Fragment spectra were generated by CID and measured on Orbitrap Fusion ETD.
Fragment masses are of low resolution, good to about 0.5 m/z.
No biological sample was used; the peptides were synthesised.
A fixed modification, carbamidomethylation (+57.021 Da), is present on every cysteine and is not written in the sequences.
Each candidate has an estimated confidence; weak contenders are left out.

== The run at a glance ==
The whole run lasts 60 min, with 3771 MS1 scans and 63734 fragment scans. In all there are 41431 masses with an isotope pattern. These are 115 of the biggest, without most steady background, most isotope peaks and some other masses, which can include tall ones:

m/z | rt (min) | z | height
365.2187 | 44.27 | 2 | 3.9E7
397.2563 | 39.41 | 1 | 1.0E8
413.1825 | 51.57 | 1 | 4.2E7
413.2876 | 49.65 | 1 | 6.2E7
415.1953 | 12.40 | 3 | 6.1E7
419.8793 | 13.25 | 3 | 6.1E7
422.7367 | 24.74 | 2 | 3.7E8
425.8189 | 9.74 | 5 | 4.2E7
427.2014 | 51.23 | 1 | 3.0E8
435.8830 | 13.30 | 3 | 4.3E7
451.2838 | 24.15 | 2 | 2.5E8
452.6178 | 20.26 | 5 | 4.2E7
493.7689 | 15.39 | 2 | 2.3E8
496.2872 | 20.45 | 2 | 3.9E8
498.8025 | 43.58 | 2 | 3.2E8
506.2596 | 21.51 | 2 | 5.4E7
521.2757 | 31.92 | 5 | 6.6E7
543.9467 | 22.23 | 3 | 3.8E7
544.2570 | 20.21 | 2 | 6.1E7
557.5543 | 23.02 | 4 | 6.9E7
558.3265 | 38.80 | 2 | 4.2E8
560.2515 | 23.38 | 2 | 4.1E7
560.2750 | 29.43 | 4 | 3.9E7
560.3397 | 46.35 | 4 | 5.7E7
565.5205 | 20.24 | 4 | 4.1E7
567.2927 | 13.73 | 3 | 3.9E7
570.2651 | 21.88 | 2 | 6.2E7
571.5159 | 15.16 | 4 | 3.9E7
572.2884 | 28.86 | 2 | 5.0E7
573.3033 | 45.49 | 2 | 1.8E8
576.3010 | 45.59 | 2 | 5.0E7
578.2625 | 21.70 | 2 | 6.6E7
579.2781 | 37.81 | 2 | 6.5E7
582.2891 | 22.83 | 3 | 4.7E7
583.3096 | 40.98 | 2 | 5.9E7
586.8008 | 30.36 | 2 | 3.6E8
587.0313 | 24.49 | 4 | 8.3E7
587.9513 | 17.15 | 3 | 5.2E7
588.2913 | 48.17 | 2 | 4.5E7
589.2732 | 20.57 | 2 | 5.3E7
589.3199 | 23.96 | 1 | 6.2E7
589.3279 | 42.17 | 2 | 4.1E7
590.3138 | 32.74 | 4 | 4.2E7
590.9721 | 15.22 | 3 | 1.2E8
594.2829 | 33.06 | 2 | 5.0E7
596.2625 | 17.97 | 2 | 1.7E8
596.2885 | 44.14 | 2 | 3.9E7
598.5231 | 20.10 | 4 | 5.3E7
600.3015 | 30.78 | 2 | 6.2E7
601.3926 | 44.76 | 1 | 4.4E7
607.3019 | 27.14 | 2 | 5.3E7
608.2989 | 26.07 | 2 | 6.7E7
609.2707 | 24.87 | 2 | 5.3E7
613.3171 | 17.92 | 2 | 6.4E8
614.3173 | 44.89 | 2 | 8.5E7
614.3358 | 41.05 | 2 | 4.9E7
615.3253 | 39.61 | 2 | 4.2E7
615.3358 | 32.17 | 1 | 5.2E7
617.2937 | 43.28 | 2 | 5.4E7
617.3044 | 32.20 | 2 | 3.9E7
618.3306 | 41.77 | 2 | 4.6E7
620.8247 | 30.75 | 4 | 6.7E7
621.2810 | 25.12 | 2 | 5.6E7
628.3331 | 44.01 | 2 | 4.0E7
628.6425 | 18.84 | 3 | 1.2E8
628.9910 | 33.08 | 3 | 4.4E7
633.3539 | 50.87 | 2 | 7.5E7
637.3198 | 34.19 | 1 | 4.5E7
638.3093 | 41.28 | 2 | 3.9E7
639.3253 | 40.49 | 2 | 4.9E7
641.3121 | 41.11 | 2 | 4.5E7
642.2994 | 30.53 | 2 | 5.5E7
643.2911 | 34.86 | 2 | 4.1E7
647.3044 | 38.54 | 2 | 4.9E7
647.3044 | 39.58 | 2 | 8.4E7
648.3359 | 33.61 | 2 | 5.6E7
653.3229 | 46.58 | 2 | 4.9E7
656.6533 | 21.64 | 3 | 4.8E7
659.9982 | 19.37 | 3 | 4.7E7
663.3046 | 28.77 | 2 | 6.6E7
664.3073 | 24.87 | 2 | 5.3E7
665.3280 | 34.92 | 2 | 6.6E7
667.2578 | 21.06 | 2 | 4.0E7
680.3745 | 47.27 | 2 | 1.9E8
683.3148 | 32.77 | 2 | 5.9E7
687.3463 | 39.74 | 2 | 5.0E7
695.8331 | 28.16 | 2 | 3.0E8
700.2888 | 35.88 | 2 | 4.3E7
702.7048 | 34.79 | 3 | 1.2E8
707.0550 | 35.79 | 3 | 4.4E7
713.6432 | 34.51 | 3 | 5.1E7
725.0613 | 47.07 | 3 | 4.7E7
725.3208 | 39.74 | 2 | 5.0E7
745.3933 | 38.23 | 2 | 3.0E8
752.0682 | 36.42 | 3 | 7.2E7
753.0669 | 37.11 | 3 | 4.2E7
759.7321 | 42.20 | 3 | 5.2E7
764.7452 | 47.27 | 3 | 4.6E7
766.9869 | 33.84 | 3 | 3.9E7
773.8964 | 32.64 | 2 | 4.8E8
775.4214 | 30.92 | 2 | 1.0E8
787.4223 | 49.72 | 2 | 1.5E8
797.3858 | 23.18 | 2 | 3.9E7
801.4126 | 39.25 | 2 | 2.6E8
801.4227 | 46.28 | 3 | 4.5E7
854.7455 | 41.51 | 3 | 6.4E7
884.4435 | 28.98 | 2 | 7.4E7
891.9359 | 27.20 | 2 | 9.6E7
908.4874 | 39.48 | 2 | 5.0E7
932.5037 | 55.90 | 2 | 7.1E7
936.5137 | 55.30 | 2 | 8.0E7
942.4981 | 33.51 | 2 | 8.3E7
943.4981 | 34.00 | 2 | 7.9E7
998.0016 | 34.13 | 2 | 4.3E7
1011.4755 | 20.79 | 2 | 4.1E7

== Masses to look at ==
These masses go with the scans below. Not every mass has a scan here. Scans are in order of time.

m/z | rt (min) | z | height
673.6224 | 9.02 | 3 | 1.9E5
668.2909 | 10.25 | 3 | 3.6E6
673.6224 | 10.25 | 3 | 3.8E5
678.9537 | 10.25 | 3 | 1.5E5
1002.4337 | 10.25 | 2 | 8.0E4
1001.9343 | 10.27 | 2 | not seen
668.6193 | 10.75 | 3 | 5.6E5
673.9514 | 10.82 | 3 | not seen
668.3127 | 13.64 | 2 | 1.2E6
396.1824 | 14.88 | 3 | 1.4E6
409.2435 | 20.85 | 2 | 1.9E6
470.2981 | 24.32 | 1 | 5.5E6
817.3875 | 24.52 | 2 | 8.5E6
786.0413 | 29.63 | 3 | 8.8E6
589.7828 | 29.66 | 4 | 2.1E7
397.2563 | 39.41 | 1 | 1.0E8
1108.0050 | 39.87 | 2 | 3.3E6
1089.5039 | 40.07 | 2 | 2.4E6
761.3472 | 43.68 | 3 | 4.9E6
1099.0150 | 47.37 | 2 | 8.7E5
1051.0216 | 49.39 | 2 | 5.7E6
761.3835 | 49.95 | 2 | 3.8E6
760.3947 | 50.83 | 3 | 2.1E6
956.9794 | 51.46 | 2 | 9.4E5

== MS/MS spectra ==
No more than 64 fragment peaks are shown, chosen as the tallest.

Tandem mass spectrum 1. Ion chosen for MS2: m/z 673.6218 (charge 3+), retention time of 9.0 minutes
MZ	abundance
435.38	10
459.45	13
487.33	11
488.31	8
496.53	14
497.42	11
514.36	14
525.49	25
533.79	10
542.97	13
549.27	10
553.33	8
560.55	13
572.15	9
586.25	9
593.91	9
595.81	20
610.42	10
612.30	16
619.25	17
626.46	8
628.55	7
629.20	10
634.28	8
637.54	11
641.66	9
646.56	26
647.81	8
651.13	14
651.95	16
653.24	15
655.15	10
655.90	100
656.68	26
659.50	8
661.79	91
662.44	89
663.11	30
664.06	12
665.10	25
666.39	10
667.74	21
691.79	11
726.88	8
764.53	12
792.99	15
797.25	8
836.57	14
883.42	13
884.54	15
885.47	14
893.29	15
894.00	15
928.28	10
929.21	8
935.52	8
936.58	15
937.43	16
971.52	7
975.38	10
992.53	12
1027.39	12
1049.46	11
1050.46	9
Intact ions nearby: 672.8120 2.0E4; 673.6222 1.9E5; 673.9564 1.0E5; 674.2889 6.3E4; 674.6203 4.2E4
Matches:
  KM[Oxidation]SGGSTMSSGGGNTNNSNSK (medium)
  KMSGGSTM[Oxidation]SSGGGNTNNSNSK (very low)
Same sequence; the site is what is uncertain.
What each peak is (top candidate): 435.38 -> y4, 549.27 -> y5, 663.11 -> y6, 764.53 -> y7, 935.52 -> y9, 992.53 -> y10, 1049.46 -> y11, 525.49 -> y11^2, 612.30 -> y13^2, 883.42 -> b9, 1027.39 -> b11, 514.36 -> b11^2, 542.97 -> b12^2, 628.55 -> b14^2, 792.99 -> b17^2, 836.57 -> b18^2, 893.29 -> b19^2, 667.74 -> prec-H2O^3, 664.06 -> y6 13C, 1050.46 -> y11 13C

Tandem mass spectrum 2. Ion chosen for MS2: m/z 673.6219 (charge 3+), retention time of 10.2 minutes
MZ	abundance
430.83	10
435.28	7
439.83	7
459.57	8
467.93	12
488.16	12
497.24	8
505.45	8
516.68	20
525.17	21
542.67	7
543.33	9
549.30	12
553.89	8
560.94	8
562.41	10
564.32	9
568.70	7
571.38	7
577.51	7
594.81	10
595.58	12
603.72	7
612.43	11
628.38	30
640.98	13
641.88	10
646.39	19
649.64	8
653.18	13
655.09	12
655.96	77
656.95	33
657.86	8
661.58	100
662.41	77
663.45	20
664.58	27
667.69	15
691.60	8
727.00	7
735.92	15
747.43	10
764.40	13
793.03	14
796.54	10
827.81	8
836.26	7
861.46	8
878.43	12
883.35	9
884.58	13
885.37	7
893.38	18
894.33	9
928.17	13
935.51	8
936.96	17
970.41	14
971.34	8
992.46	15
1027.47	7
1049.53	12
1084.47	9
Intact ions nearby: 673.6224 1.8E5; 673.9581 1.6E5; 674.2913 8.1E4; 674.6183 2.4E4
Matches:
  KM[Oxidation]SGGSTMSSGGGNTNNSNSK (medium)
  KMSGGSTM[Oxidation]SSGGGNTNNSNSK (very low)
Same sequence; the site is what is uncertain.
What each peak is (top candidate): 435.28 -> y4, 549.30 -> y5, 764.40 -> y7, 878.43 -> y8, 439.83 -> y8^2, 935.51 -> y9, 992.46 -> y10, 1049.53 -> y11, 568.70 -> y12^2, 612.43 -> y13^2, 564.32 -> b6, 883.35 -> b9, 970.41 -> b10, 1027.47 -> b11, 1084.47 -> b12, 542.67 -> b12^2, 571.38 -> b13^2, 628.38 -> b14^2, 735.92 -> b16^2, 793.03 -> b17^2, 893.38 -> b19^2, 562.41 -> b13-H2O^2, 727.00 -> b16-H2O^2, 884.58 -> b19-H2O^2, 936.96 -> b20^2 or y20-H2O^2, 667.69 -> prec-H2O^3, 971.34 -> b10 13C

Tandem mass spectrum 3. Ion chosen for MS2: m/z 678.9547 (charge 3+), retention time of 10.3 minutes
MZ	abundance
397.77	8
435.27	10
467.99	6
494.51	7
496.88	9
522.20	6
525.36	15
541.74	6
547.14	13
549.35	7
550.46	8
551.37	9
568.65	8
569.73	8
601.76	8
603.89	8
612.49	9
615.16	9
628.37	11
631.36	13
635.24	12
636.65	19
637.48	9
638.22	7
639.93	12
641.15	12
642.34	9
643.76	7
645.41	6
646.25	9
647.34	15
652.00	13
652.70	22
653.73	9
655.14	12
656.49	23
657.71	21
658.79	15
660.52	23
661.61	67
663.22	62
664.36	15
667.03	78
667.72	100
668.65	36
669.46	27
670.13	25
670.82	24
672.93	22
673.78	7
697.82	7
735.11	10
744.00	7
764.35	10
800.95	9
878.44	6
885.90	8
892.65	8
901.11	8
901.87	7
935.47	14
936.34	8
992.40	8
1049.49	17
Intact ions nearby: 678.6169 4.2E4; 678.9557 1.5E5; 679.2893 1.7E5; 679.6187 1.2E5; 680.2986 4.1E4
Matches:
  KM[Oxidation]SGGSTM[Oxidation]SSGGGNTNNSNSK (high)
What each peak is: 435.27 -> y4, 549.35 -> y5, 663.22 -> y6, 764.35 -> y7, 878.44 -> y8, 935.47 -> y9, 992.40 -> y10, 496.88 -> y10^2, 1049.49 -> y11, 525.36 -> y11^2, 568.65 -> y12^2, 612.49 -> y13^2, 522.20 -> b11^2, 636.65 -> b14^2, 744.00 -> b16^2, 800.95 -> b17^2, 645.41 -> y6-H2O, 547.14 -> b6-NH3, 647.34 -> b7-H2O, 541.74 -> b12-H2O^2, 664.36 -> y6 13C, 936.34 -> y9 13C

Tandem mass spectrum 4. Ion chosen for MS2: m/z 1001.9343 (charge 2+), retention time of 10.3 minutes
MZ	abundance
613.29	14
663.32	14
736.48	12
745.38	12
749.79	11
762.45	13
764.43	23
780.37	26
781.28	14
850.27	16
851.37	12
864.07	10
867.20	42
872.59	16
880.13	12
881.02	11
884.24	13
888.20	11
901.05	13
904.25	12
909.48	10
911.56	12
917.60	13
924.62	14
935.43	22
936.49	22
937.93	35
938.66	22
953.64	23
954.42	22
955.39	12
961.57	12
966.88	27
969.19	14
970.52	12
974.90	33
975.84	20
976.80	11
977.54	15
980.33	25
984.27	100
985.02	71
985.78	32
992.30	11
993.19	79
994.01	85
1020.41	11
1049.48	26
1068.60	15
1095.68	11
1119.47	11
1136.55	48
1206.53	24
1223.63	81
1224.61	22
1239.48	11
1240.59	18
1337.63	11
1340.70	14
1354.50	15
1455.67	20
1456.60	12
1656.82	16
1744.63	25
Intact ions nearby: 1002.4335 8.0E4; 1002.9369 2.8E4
Against scan 3, the neutral mass is about 31.99 Da lighter. Recurring here: scan 3's y6, y7, y9 and y11.
Matches:
  KMSGGSTMSSGGGNTNNSNSK (high)
What each peak is: 663.32 -> y6, 764.43 -> y7, 935.43 -> y9, 1049.48 -> y11, 1136.55 -> y12, 1223.63 -> y13, 1354.50 -> y14, 1455.67 -> y15, 1656.82 -> y18, 872.59 -> y19^2, 937.93 -> y20^2, 780.37 -> b8, 867.20 -> b9, 1068.60 -> b12, 1239.48 -> b14, 1340.70 -> b15, 1119.47 -> y12-NH3, 1206.53 -> y13-NH3, 762.45 -> b8-H2O, 936.49 -> b10-H2O, 993.19 -> prec-H2O^2, 781.28 -> b8 13C, 1224.61 -> y13 13C, 1456.60 -> y15 13C

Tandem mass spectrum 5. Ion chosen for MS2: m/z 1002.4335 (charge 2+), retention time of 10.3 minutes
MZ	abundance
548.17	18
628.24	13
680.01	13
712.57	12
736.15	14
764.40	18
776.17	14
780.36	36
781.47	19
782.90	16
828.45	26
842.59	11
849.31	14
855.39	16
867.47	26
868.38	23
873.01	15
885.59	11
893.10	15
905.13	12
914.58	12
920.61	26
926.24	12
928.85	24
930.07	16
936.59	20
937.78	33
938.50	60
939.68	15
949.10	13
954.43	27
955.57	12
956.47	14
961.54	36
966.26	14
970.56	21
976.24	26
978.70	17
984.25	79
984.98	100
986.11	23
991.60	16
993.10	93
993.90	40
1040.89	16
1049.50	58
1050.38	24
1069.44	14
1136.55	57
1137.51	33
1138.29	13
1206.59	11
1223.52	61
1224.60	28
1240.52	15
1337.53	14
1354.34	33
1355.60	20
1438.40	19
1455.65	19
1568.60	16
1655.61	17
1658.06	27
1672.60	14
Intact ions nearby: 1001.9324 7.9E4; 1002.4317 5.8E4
Matches:
  KMSGGSTMSSGGGNTNNSNSK isolated at M+1 (high)
What each peak is: 764.40 -> y7, 1049.50 -> y11, 1136.55 -> y12, 1223.52 -> y13, 1455.65 -> y15, 937.78 -> y20^2, 548.17 -> b6, 780.36 -> b8, 867.47 -> b9, 954.43 -> b10, 1568.60 -> b17, 1655.61 -> b18, 1337.53 -> y14-NH3, 849.31 -> b9-H2O, 928.85 -> b20^2 or y20-H2O^2, 993.10 -> prec-H2O^2, 781.47 -> b8 13C, 955.57 -> b10 13C, 1050.38 -> y11 13C, 1137.51 -> y12 13C, 1224.60 -> y13 13C

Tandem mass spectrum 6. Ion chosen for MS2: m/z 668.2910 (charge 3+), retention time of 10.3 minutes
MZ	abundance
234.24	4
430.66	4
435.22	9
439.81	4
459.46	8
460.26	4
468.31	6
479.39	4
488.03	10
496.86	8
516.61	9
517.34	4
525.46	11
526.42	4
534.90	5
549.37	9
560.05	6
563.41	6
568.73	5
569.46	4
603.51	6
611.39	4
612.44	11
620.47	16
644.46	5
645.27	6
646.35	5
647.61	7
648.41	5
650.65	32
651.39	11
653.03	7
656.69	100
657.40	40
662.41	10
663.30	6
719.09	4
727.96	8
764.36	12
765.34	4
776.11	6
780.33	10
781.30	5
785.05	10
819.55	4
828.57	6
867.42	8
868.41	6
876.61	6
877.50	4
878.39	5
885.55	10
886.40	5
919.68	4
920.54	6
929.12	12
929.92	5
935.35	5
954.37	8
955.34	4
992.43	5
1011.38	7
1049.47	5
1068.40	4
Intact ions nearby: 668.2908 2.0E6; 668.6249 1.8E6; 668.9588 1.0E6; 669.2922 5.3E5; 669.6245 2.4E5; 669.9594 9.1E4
Same neutral mass as scan 4, at another charge and at about the same time. The peaks in common include that scan's b8, b9, b12, y7, y9 and y11.
Matches:
  KMSGGSTMSSGGGNTNNSNSK (high)
What each peak is: 234.24 -> y2, 435.22 -> y4, 549.37 -> y5, 764.36 -> y7, 878.39 -> y8, 935.35 -> y9, 992.43 -> y10, 496.86 -> y10^2, 1049.47 -> y11, 525.46 -> y11^2, 568.73 -> y12^2, 612.44 -> y13^2, 780.33 -> b8, 867.42 -> b9, 954.37 -> b10, 1011.38 -> b11, 1068.40 -> b12, 534.90 -> b12^2, 563.41 -> b13^2, 620.47 -> b14^2, 727.96 -> b16^2, 785.05 -> b17^2, 885.55 -> b19^2, 645.27 -> y6-H2O, 929.12 -> b20^2 or y20-H2O^2, 765.34 -> y7 13C, 781.30 -> b8 13C, 955.34 -> b10 13C

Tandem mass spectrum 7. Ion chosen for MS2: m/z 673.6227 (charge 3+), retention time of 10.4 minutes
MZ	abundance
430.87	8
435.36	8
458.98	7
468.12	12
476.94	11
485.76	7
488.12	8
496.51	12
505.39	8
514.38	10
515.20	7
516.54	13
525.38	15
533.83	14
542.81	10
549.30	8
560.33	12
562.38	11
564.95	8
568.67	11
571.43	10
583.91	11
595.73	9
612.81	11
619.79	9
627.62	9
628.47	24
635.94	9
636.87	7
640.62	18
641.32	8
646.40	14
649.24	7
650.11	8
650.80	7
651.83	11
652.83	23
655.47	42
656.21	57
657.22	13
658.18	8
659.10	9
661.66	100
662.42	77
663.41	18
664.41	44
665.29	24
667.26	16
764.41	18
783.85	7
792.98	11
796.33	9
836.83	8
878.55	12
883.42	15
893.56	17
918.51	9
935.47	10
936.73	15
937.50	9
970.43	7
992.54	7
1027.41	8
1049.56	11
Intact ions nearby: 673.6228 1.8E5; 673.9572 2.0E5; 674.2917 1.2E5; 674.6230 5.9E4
Relative to scan 3, this peptide measures about 16.00 Da lighter. Recurring here: scan 3's y4, y5, y7, y8, y9, y10, y11 and y11^2. Moved by the same mass, divided by the ion's charge: scan 3's b11^2 to 514.38, b14^2 to 628.47, b17^2 to 792.98.
Matches:
  KM[Oxidation]SGGSTMSSGGGNTNNSNSK (low)
  KMSGGSTM[Oxidation]SSGGGNTNNSNSK (low)
Same sequence; the site is what is uncertain.
What each peak is (top candidate): 435.36 -> y4, 549.30 -> y5, 764.41 -> y7, 878.55 -> y8, 935.47 -> y9, 992.54 -> y10, 1049.56 -> y11, 525.38 -> y11^2, 796.33 -> b8, 883.42 -> b9, 970.43 -> b10, 485.76 -> b10^2, 1027.41 -> b11, 514.38 -> b11^2, 542.81 -> b12^2, 571.43 -> b13^2, 628.47 -> b14^2, 792.98 -> b17^2, 893.56 -> b19^2, 505.39 -> b11-H2O^2, 783.85 -> b17-H2O^2

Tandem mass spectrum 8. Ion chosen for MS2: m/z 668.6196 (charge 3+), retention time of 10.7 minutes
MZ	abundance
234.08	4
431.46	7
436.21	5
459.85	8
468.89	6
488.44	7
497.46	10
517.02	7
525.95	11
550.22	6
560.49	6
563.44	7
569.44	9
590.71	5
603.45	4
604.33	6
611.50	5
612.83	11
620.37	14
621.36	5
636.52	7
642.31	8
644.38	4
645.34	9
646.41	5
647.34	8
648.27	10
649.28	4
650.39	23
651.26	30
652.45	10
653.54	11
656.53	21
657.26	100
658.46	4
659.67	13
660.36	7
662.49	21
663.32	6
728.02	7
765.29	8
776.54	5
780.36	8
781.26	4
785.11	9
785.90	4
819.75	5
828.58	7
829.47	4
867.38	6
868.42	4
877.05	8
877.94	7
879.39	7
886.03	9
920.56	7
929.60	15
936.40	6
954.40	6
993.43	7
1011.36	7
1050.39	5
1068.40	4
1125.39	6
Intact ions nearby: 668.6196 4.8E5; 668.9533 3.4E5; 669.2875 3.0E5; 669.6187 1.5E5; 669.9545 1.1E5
Compared with scan 4, the neutral mass is about 0.98 Da heavier. Shared peaks include that scan's b8, b9 and b12.
Matches:
  KMSGGSTMSSGGGNTNNSN[Deamidated]SK (medium)
  KMSGGSTMSSGGGNTNN[Deamidated]SNSK (very low)
Same sequence; the site is what is uncertain.
What each peak is (top candidate): 234.08 -> y2, 436.21 -> y4, 550.22 -> y5, 765.29 -> y7, 879.39 -> y8, 569.44 -> y12^2, 612.83 -> y13^2, 780.36 -> b8, 867.38 -> b9, 954.40 -> b10, 1011.36 -> b11, 1068.40 -> b12, 1125.39 -> b13, 563.44 -> b13^2, 620.37 -> b14^2, 728.02 -> b16^2, 785.11 -> b17^2, 828.58 -> b18^2, 886.03 -> b19^2, 877.05 -> b19-H2O^2, 497.46 -> y10^2 or b11-H2O^2, 525.95 -> y11^2 or b12-H2O^2, 929.60 -> b20^2 or y20-H2O^2, 781.26 -> b8 13C, 868.42 -> b9 13C

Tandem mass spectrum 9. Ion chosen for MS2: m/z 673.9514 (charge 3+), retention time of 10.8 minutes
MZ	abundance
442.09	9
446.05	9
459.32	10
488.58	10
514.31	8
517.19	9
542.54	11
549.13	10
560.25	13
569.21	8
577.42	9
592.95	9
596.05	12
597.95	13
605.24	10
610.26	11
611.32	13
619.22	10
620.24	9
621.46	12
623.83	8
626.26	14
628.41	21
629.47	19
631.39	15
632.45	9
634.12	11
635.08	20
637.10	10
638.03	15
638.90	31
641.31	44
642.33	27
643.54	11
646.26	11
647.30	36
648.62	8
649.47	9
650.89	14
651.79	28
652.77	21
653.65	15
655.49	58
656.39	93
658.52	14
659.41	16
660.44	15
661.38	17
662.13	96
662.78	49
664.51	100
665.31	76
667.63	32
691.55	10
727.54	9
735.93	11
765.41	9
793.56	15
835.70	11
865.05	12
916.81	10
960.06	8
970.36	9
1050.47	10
Matches:
  KMSGGSTM[Oxidation]SSGGGNTN[Deamidated]NSNSK (very low)
  KM[Oxidation]SGGSTMSSGGGNTN[Deamidated]NSNSK (very low)
  KM[Oxidation]SGGSTMSSGGGNTNN[Deamidated]SNSK (very low)
Same sequence; the site is what is uncertain.
What each peak is (top candidate): 549.13 -> y5, 664.51 -> y6, 765.41 -> y7, 1050.47 -> y11, 569.21 -> y12^2, 970.36 -> b10, 514.31 -> b11^2, 628.41 -> b14^2, 793.56 -> b17^2

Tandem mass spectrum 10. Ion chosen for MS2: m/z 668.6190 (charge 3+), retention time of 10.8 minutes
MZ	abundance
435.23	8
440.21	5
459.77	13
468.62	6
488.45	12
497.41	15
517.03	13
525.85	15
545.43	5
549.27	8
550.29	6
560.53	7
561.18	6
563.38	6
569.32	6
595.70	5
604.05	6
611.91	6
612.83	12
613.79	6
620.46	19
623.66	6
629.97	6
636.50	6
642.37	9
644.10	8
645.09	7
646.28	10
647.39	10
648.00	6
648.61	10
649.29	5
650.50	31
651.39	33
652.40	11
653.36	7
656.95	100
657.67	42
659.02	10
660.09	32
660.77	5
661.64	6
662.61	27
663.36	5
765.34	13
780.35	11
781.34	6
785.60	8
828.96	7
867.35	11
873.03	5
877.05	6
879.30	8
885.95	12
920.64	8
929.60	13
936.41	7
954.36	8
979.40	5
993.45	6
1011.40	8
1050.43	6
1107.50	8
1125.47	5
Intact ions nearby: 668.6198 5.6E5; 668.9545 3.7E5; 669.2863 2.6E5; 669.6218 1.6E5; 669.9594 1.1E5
Matches:
  KMSGGSTMSSGGGNTNN[Deamidated]SNSK (low)
  KMSGGSTMSSGGGNTN[Deamidated]NSNSK (low)
  KMSGGSTMSSGGGN[Deamidated]TNNSNSK (very low)
Same sequence; the site is what is uncertain.
What each peak is (top candidate): 435.23 -> y4, 765.34 -> y7, 879.30 -> y8, 569.32 -> y12^2, 612.83 -> y13^2, 873.03 -> y19^2, 649.29 -> b7, 780.35 -> b8, 867.35 -> b9, 954.36 -> b10, 1011.40 -> b11, 1125.47 -> b13, 563.38 -> b13^2, 620.46 -> b14^2, 785.60 -> b17^2, 828.96 -> b18^2, 885.95 -> b19^2, 646.28 -> y6-H2O, 488.45 -> y10-H2O^2, 1107.50 -> b13-H2O, 497.41 -> y10^2 or b11-H2O^2, 525.85 -> y11^2 or b12-H2O^2, 929.60 -> b20^2 or y20-H2O^2, 781.34 -> b8 13C

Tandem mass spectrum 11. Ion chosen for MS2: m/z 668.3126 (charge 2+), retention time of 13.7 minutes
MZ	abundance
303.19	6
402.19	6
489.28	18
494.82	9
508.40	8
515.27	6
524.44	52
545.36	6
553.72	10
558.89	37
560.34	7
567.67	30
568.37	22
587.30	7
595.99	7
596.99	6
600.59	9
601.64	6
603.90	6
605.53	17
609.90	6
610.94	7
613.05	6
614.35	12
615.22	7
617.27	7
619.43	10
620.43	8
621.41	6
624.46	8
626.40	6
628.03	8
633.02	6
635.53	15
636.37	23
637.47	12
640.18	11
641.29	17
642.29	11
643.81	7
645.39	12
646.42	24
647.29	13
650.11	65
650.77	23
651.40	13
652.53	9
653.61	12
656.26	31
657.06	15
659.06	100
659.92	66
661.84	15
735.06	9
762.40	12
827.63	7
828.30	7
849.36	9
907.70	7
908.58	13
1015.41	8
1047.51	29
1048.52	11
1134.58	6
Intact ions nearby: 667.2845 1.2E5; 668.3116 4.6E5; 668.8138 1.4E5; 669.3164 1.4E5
Matches:
  SNSPTSDSASVQR (high)
What each peak is: 303.19 -> y2, 402.19 -> y3, 489.28 -> y4, 560.34 -> y5, 762.40 -> y7, 849.36 -> y8, 1047.51 -> y10, 524.44 -> y10^2, 1134.58 -> y11, 558.89 -> y11-H2O^2, 1015.41 -> b11-H2O, 659.06 -> prec-H2O^2, 1048.52 -> y10 13C

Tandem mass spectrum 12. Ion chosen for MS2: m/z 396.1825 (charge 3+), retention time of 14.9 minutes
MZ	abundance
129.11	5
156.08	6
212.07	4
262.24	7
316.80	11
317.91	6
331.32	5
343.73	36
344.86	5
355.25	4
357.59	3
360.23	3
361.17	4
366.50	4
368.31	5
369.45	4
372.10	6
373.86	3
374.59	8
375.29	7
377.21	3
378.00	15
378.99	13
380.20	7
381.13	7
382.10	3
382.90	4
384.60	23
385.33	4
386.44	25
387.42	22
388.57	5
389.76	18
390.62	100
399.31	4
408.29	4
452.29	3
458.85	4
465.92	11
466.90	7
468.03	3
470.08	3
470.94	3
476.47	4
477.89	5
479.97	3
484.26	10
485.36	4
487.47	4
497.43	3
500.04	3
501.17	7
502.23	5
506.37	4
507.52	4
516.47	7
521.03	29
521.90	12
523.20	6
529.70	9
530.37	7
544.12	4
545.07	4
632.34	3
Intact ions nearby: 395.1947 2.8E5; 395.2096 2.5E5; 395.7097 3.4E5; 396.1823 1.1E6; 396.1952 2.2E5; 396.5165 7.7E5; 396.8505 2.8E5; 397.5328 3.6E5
Matches:
  KQDEYHMVH (high)
What each peak is: 156.08 -> y1, 523.20 -> y4, 343.73 -> y5^2, 465.92 -> y7^2, 529.70 -> y8^2, 372.10 -> b3, 501.17 -> b4

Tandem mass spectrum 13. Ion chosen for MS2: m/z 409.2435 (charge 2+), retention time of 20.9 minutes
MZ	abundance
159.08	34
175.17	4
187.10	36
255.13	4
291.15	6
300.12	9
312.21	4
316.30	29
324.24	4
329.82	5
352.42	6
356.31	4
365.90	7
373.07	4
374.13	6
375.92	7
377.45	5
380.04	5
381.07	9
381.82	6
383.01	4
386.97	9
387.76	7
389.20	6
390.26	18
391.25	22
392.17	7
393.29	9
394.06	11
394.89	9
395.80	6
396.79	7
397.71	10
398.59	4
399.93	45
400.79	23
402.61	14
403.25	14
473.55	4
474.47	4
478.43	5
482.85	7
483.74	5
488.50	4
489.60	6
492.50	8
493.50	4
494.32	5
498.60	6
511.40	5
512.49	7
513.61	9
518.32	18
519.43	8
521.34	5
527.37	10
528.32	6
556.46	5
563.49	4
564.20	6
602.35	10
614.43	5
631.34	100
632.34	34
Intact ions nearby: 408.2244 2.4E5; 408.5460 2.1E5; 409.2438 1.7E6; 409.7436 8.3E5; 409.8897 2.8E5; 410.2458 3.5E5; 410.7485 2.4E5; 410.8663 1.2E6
Matches:
  SVIQVSGK (high)
What each peak is: 291.15 -> y3, 390.26 -> y4, 518.32 -> y5, 631.34 -> y6, 316.30 -> y6^2, 187.10 -> b2, 300.12 -> b3, 527.37 -> b5, 159.08 -> a2, 399.93 -> prec-H2O^2, 519.43 -> y5 13C, 632.34 -> y6 13C

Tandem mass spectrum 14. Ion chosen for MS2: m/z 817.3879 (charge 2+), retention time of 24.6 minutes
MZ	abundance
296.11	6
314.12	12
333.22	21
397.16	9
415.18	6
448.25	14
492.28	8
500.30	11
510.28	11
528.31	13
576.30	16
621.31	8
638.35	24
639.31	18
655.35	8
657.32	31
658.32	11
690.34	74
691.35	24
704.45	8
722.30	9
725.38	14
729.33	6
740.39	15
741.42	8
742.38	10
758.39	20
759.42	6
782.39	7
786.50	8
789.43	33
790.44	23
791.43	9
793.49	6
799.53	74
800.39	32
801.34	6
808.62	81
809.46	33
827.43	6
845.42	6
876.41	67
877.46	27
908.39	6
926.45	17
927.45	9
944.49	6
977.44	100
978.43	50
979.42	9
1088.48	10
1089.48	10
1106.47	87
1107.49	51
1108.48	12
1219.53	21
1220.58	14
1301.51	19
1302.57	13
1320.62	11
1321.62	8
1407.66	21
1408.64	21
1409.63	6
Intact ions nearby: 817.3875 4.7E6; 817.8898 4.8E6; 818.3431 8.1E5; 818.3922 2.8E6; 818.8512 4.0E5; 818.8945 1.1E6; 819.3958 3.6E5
Matches:
  PESTLETSVNQDTGR (high)
What each peak is: 333.22 -> y3, 448.25 -> y4, 576.30 -> y5, 690.34 -> y6, 789.43 -> y7, 876.41 -> y8, 977.44 -> y9, 1106.47 -> y10, 1219.53 -> y11, 1320.62 -> y12, 1407.66 -> y13, 704.45 -> y13^2, 314.12 -> b3, 415.18 -> b4, 528.31 -> b5, 657.32 -> b6, 758.39 -> b7, 845.42 -> b8, 944.49 -> b9, 1301.51 -> b12, 1088.48 -> y10-H2O, 1089.48 -> y10-NH3, 296.11 -> b3-H2O, 397.16 -> b4-H2O, 510.28 -> b5-H2O, 740.39 -> b7-H2O, 827.43 -> b8-H2O, 926.45 -> b9-H2O, 500.30 -> a5, 808.62 -> prec-H2O^2, 658.32 -> b6 13C, 691.35 -> y6 13C, 741.42 -> b7-H2O 13C, 759.42 -> b7 13C, 877.46 -> y8 13C, 927.45 -> b9-H2O 13C, 978.43 -> y9 13C, 1107.49 -> y10 13C, 1220.58 -> y11 13C, 1302.57 -> b12 13C, 1321.62 -> y12 13C, 1408.64 -> y13 13C

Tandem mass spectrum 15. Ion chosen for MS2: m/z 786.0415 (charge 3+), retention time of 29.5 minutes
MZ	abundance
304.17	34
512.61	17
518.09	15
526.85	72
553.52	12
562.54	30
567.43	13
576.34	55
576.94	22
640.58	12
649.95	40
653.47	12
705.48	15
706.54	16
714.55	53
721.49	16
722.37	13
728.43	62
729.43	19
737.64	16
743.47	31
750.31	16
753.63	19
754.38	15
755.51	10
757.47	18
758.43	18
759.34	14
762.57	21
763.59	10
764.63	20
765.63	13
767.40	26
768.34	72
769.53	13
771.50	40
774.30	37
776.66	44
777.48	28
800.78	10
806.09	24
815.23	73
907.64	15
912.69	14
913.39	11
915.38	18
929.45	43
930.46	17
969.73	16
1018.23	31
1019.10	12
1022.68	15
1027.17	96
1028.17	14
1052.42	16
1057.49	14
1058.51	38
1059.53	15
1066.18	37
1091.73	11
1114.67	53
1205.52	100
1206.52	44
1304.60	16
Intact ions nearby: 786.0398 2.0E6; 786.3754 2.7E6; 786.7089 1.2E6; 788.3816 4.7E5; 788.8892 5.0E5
Matches:
  KPSTEGGEEHVFENSPVLDER (high)
What each peak is: 304.17 -> y2, 728.43 -> y6, 929.45 -> y8, 1058.51 -> y9, 1205.52 -> y10, 1304.60 -> y11, 721.49 -> y12^2, 907.64 -> y16^2, 1022.68 -> y18^2, 1066.18 -> y19^2, 1114.67 -> y20^2, 743.47 -> y20^3, 915.38 -> b9, 1052.42 -> b10, 526.85 -> b10^2, 576.34 -> b11^2, 649.95 -> b12^2, 714.55 -> b13^2, 771.50 -> b14^2, 913.39 -> b17^2, 969.73 -> b18^2, 1027.17 -> b19^2, 1091.73 -> b20^2, 768.34 -> b8-H2O, 762.57 -> b14-H2O^2, 806.09 -> b15-H2O^2, 567.43 -> b11-H2O^2 or y14^3, 815.23 -> b15^2 or y7, 729.43 -> y6 13C, 769.53 -> b8-H2O 13C, 930.46 -> y8 13C, 1059.53 -> y9 13C, 1206.52 -> y10 13C

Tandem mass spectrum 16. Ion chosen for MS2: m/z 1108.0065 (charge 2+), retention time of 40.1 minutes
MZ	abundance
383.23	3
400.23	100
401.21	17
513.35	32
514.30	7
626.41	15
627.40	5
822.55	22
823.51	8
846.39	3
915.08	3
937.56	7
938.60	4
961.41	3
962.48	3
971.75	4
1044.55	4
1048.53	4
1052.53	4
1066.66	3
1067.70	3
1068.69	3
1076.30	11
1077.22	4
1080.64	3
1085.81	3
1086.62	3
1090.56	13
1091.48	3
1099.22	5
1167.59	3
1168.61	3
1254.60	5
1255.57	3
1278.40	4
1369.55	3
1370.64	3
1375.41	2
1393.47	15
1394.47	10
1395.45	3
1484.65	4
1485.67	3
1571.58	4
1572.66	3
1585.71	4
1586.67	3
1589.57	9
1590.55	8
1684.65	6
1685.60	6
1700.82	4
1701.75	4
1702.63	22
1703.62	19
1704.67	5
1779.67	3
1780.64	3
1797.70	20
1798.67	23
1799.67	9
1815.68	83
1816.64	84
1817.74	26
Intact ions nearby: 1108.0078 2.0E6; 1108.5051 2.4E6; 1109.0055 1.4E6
Matches:
  DSALQDTDDSDDDPVLIPGAR (high)
What each peak is: 400.23 -> y4, 513.35 -> y5, 626.41 -> y6, 822.55 -> y8, 937.56 -> y9, 1052.53 -> y10, 1167.59 -> y11, 1254.60 -> y12, 1369.55 -> y13, 1484.65 -> y14, 1585.71 -> y15, 1700.82 -> y16, 915.08 -> y17^2, 846.39 -> b8, 961.41 -> b9, 1048.53 -> b10, 1278.40 -> b12, 1393.47 -> b13, 1589.57 -> b15, 1702.63 -> b16, 1815.68 -> b17, 383.23 -> y4-NH3, 1375.41 -> b13-H2O, 1571.58 -> b15-H2O, 1684.65 -> b16-H2O, 1797.70 -> b17-H2O, 401.21 -> y4 13C, 514.30 -> y5 13C, 627.40 -> y6 13C, 823.51 -> y8 13C, 938.60 -> y9 13C, 1255.57 -> y12 13C, 1394.47 -> b13 13C, 1485.67 -> y14 13C, 1586.67 -> y15 13C, 1590.55 -> b15 13C, 1701.75 -> y16 13C, 1703.62 -> b16 13C, 1798.67 -> b17-H2O 13C, 1816.64 -> b17 13C

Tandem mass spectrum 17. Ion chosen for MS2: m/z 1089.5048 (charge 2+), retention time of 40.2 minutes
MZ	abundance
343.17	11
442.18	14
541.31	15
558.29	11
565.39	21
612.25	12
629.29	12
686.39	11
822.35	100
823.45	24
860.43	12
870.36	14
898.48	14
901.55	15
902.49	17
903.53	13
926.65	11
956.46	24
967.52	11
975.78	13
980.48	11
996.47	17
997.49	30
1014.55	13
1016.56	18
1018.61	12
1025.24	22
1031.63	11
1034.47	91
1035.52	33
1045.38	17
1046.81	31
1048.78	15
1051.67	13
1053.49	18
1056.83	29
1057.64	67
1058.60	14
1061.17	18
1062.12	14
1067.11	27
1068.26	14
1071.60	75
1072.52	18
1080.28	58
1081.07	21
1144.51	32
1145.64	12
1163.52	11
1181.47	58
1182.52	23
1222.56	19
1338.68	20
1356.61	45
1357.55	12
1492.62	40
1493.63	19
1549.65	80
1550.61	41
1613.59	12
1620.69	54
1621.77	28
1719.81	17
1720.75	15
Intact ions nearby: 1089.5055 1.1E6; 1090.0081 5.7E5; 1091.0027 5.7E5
Matches:
  QCAVVAGPDVFPDPCPGTYK (high)
What each peak is: 565.39 -> y5, 822.35 -> y7, 1034.47 -> y9, 1181.47 -> y10, 1492.62 -> y13, 1549.65 -> y14, 1620.69 -> y15, 1719.81 -> y16, 860.43 -> y16^2, 558.29 -> b5, 629.29 -> b6, 686.39 -> b7, 898.48 -> b9, 997.49 -> b10, 1144.51 -> b11, 1356.61 -> b13, 1613.59 -> b15, 1163.52 -> y10-H2O, 343.17 -> b3-NH3, 442.18 -> b4-NH3, 541.31 -> b5-NH3, 612.25 -> b6-NH3, 980.48 -> b10-NH3, 1338.68 -> b13-H2O, 870.36 -> a9, 1080.28 -> prec-H2O^2, 823.45 -> y7 13C, 1035.52 -> y9 13C, 1145.64 -> b11 13C, 1182.52 -> y10 13C, 1357.55 -> b13 13C, 1493.63 -> y13 13C, 1550.61 -> y14 13C, 1621.77 -> y15 13C, 1720.75 -> y16 13C

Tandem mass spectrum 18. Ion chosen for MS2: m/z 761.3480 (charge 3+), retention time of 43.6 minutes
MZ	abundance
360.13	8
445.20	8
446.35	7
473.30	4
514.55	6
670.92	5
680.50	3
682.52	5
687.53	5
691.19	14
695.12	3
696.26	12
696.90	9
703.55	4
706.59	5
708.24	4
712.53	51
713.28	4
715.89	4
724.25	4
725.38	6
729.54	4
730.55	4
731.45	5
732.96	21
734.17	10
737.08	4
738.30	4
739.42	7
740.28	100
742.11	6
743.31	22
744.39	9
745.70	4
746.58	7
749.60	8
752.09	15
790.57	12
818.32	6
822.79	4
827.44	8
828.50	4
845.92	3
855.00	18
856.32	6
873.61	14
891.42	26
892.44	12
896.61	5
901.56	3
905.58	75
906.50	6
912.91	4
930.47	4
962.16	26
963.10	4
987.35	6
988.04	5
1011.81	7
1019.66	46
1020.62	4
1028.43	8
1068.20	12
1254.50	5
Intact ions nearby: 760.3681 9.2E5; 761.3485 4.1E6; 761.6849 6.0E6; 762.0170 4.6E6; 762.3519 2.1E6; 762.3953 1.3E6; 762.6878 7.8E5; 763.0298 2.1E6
Matches:
  FPDITEDCYLHPNILCM[Oxidation]K (high)
What each peak is: 891.42 -> y7, 1028.43 -> y8, 732.96 -> y11^2, 790.57 -> y12^2, 855.00 -> y13^2, 905.58 -> y14^2, 962.16 -> y15^2, 1019.66 -> y16^2, 1068.20 -> y17^2, 712.53 -> y17^3, 360.13 -> b3, 473.30 -> b4, 818.32 -> b7, 1254.50 -> b10, 696.26 -> b11^2, 892.44 -> y7 13C

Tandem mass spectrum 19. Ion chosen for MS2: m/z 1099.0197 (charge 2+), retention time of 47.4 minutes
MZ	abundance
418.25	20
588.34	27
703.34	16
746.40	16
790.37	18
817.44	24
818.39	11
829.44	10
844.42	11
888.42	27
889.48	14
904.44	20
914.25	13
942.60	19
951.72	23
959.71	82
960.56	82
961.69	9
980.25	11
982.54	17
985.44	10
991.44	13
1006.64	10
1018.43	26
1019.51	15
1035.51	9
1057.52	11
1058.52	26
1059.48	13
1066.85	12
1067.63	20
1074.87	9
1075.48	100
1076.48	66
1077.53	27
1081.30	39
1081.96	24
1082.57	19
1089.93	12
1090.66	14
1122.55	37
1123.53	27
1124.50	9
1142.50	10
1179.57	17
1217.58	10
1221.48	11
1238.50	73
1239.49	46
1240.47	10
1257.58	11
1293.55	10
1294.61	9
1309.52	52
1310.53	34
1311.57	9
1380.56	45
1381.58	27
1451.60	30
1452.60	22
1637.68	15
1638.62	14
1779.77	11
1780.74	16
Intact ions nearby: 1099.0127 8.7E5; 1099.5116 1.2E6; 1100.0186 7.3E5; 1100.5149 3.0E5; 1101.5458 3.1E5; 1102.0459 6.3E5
Matches:
  FMPIAWAAAYGNNSDGIENR (fairly high)
What each peak is: 418.25 -> y3, 588.34 -> y5, 703.34 -> y6, 790.37 -> y7, 904.44 -> y8, 1018.43 -> y9, 1075.48 -> y10, 1238.50 -> y11, 1309.52 -> y12, 1380.56 -> y13, 1451.60 -> y14, 1637.68 -> y15, 746.40 -> b6, 817.44 -> b7, 888.42 -> b8, 1122.55 -> b10, 1179.57 -> b11, 1293.55 -> b12, 1779.77 -> b17, 1221.48 -> y11-NH3, 959.71 -> y18^2 or b9, 1089.93 -> prec-H2O^2, 818.39 -> b7 13C, 889.48 -> b8 13C, 1019.51 -> y9 13C, 1076.48 -> y10 13C, 1123.53 -> b10 13C, 1239.49 -> y11 13C, 1294.61 -> b12 13C, 1310.53 -> y12 13C, 1381.58 -> y13 13C, 1452.60 -> y14 13C, 1638.62 -> y15 13C

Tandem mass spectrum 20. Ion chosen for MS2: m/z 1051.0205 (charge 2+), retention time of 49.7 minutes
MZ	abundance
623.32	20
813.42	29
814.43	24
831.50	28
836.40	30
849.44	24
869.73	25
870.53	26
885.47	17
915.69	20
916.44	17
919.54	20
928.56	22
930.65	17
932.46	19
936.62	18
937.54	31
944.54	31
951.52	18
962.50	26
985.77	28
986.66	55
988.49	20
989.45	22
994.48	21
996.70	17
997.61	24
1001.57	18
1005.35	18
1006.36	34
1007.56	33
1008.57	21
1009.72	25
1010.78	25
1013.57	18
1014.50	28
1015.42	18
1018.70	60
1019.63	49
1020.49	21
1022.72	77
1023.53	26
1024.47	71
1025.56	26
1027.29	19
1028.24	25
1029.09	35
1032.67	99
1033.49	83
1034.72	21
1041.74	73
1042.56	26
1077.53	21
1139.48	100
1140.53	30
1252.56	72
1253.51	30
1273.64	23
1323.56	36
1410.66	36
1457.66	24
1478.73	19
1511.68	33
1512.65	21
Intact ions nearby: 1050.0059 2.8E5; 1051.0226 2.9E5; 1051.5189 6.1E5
Matches:
  LSFIETSALDSTNVEEAFK (high)
What each peak is: 623.32 -> y5, 836.40 -> y7, 937.54 -> y8, 1024.47 -> y9, 1139.48 -> y10, 1252.56 -> y11, 1323.56 -> y12, 1410.66 -> y13, 1511.68 -> y14, 994.48 -> y18^2, 849.44 -> b8, 962.50 -> b9, 1077.53 -> b10, 1478.73 -> b14, 1041.74 -> prec-H2O^2, 1025.56 -> y9 13C, 1140.53 -> y10 13C, 1253.51 -> y11 13C, 1512.65 -> y14 13C

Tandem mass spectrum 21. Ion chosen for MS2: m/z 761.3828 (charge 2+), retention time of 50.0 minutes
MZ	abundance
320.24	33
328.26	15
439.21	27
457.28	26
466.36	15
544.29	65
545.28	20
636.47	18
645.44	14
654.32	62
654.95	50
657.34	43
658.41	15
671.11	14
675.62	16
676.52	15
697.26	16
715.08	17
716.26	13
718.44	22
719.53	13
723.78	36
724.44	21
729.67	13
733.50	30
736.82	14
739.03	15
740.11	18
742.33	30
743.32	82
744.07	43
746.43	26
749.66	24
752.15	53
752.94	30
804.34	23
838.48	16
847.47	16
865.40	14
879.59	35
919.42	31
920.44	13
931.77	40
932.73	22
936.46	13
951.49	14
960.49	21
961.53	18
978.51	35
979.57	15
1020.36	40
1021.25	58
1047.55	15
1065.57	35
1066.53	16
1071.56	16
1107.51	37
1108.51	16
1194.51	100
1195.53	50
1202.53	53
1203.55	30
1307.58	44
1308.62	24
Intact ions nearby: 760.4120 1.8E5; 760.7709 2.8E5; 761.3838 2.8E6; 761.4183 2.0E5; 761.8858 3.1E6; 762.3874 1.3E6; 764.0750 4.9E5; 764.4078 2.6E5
Matches:
  TLISSTDFLSHPFG (high)
What each peak is: 320.24 -> y3, 457.28 -> y4, 544.29 -> y5, 657.34 -> y6, 804.34 -> y7, 919.42 -> y8, 1020.36 -> y9, 1107.51 -> y10, 1194.51 -> y11, 1307.58 -> y12, 654.32 -> y12^2, 328.26 -> b3, 718.44 -> b7, 865.40 -> b8, 978.51 -> b9, 1065.57 -> b10, 1202.53 -> b11, 439.21 -> y4-H2O, 847.47 -> b8-H2O, 960.49 -> b9-H2O, 1047.55 -> b10-H2O, 752.15 -> prec-H2O^2, 545.28 -> y5 13C, 658.41 -> y6 13C, 719.53 -> b7 13C, 920.44 -> y8 13C, 979.57 -> b9 13C, 1066.53 -> b10 13C, 1108.51 -> y10 13C, 1195.53 -> y11 13C, 1203.55 -> b11 13C, 1308.62 -> y12 13C

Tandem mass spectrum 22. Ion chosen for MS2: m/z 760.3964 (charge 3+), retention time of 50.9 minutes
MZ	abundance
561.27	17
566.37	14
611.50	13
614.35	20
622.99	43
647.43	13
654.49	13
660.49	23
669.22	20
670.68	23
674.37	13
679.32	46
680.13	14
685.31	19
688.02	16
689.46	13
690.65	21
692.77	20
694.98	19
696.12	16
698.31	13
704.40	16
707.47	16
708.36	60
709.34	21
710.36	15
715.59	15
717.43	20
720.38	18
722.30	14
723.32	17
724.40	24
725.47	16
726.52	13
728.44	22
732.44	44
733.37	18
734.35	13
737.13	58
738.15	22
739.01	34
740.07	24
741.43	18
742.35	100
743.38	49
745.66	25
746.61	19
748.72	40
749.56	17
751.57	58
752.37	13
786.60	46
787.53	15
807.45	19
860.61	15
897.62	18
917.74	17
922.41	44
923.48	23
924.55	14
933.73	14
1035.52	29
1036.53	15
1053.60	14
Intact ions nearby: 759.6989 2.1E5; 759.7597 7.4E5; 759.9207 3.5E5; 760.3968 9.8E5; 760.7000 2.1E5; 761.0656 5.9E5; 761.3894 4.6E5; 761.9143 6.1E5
Matches:
  APQTIHLPSGEILDVFDAAER (fairly high)
What each peak is: 561.27 -> y5, 708.36 -> y6, 807.45 -> y7, 922.41 -> y8, 1035.52 -> y9, 622.99 -> b12^2, 679.32 -> b13^2, 737.13 -> b14^2, 786.60 -> b15^2, 917.74 -> b17^2, 709.34 -> y6 13C, 923.48 -> y8 13C, 1036.53 -> y9 13C

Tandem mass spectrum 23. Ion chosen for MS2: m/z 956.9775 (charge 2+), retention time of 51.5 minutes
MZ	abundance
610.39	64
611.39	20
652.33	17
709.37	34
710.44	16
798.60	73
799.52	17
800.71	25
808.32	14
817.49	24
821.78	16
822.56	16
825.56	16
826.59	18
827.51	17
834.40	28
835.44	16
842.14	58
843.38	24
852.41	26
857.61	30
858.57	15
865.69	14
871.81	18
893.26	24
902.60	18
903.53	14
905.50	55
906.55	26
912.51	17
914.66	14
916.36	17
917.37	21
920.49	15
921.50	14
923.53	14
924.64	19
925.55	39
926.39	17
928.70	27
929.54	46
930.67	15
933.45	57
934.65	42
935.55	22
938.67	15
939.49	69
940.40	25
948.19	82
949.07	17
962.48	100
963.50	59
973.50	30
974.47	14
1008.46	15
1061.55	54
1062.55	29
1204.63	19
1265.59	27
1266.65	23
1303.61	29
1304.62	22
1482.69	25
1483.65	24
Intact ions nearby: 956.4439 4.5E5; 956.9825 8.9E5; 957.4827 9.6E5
Matches:
  MVSLGCGFVGPVVGGWYK (high)
What each peak is: 610.39 -> y5, 709.37 -> y6, 808.32 -> y7, 905.50 -> y8, 962.48 -> y9, 1061.55 -> y10, 1265.59 -> y12, 1482.69 -> y14, 798.60 -> y15^2, 842.14 -> y16^2, 852.41 -> b8, 1008.46 -> b10, 1204.63 -> b12, 1303.61 -> b13, 834.40 -> b8-H2O, 933.45 -> b9-H2O, 948.19 -> prec-H2O^2, 611.39 -> y5 13C, 710.44 -> y6 13C, 835.44 -> b8-H2O 13C, 906.55 -> y8 13C, 934.65 -> b9-H2O 13C, 963.50 -> y9 13C, 1062.55 -> y10 13C, 1266.65 -> y12 13C, 1304.62 -> b13 13C, 1483.65 -> y14 13C

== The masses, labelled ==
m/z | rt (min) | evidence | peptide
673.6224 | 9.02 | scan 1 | KM[Oxidation]SGGSTMSSGGGNTNNSNSK (site uncertain)
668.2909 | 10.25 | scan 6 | KMSGGSTMSSGGGNTNNSNSK
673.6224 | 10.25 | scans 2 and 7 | KM[Oxidation]SGGSTMSSGGGNTNNSNSK (site uncertain)
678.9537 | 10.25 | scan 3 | KM[Oxidation]SGGSTM[Oxidation]SSGGGNTNNSNSK
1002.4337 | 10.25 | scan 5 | KMSGGSTMSSGGGNTNNSNSK isolated at M+1
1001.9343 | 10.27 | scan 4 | KMSGGSTMSSGGGNTNNSNSK
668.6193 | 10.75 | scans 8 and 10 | KMSGGSTMSSGGGNTNNSN[Deamidated]SK (site uncertain)
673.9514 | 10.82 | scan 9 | KMSGGSTM[Oxidation]SSGGGNTN[Deamidated]NSNSK (site uncertain)
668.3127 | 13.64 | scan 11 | SNSPTSDSASVQR
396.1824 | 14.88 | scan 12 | KQDEYHMVH
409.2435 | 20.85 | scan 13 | SVIQVSGK
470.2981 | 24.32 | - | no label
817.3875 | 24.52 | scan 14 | PESTLETSVNQDTGR
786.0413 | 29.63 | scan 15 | KPSTEGGEEHVFENSPVLDER
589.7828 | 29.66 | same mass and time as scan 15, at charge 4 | KPSTEGGEEHVFENSPVLDER
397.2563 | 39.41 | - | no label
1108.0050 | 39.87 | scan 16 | DSALQDTDDSDDDPVLIPGAR
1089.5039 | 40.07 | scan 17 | QCAVVAGPDVFPDPCPGTYK
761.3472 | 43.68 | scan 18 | FPDITEDCYLHPNILCM[Oxidation]K
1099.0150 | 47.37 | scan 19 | FMPIAWAAAYGNNSDGIENR
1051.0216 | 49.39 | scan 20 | LSFIETSALDSTNVEEAFK
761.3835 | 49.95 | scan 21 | TLISSTDFLSHPFG
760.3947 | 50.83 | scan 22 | APQTIHLPSGEILDVFDAAER
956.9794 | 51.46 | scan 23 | MVSLGCGFVGPVVGGWYK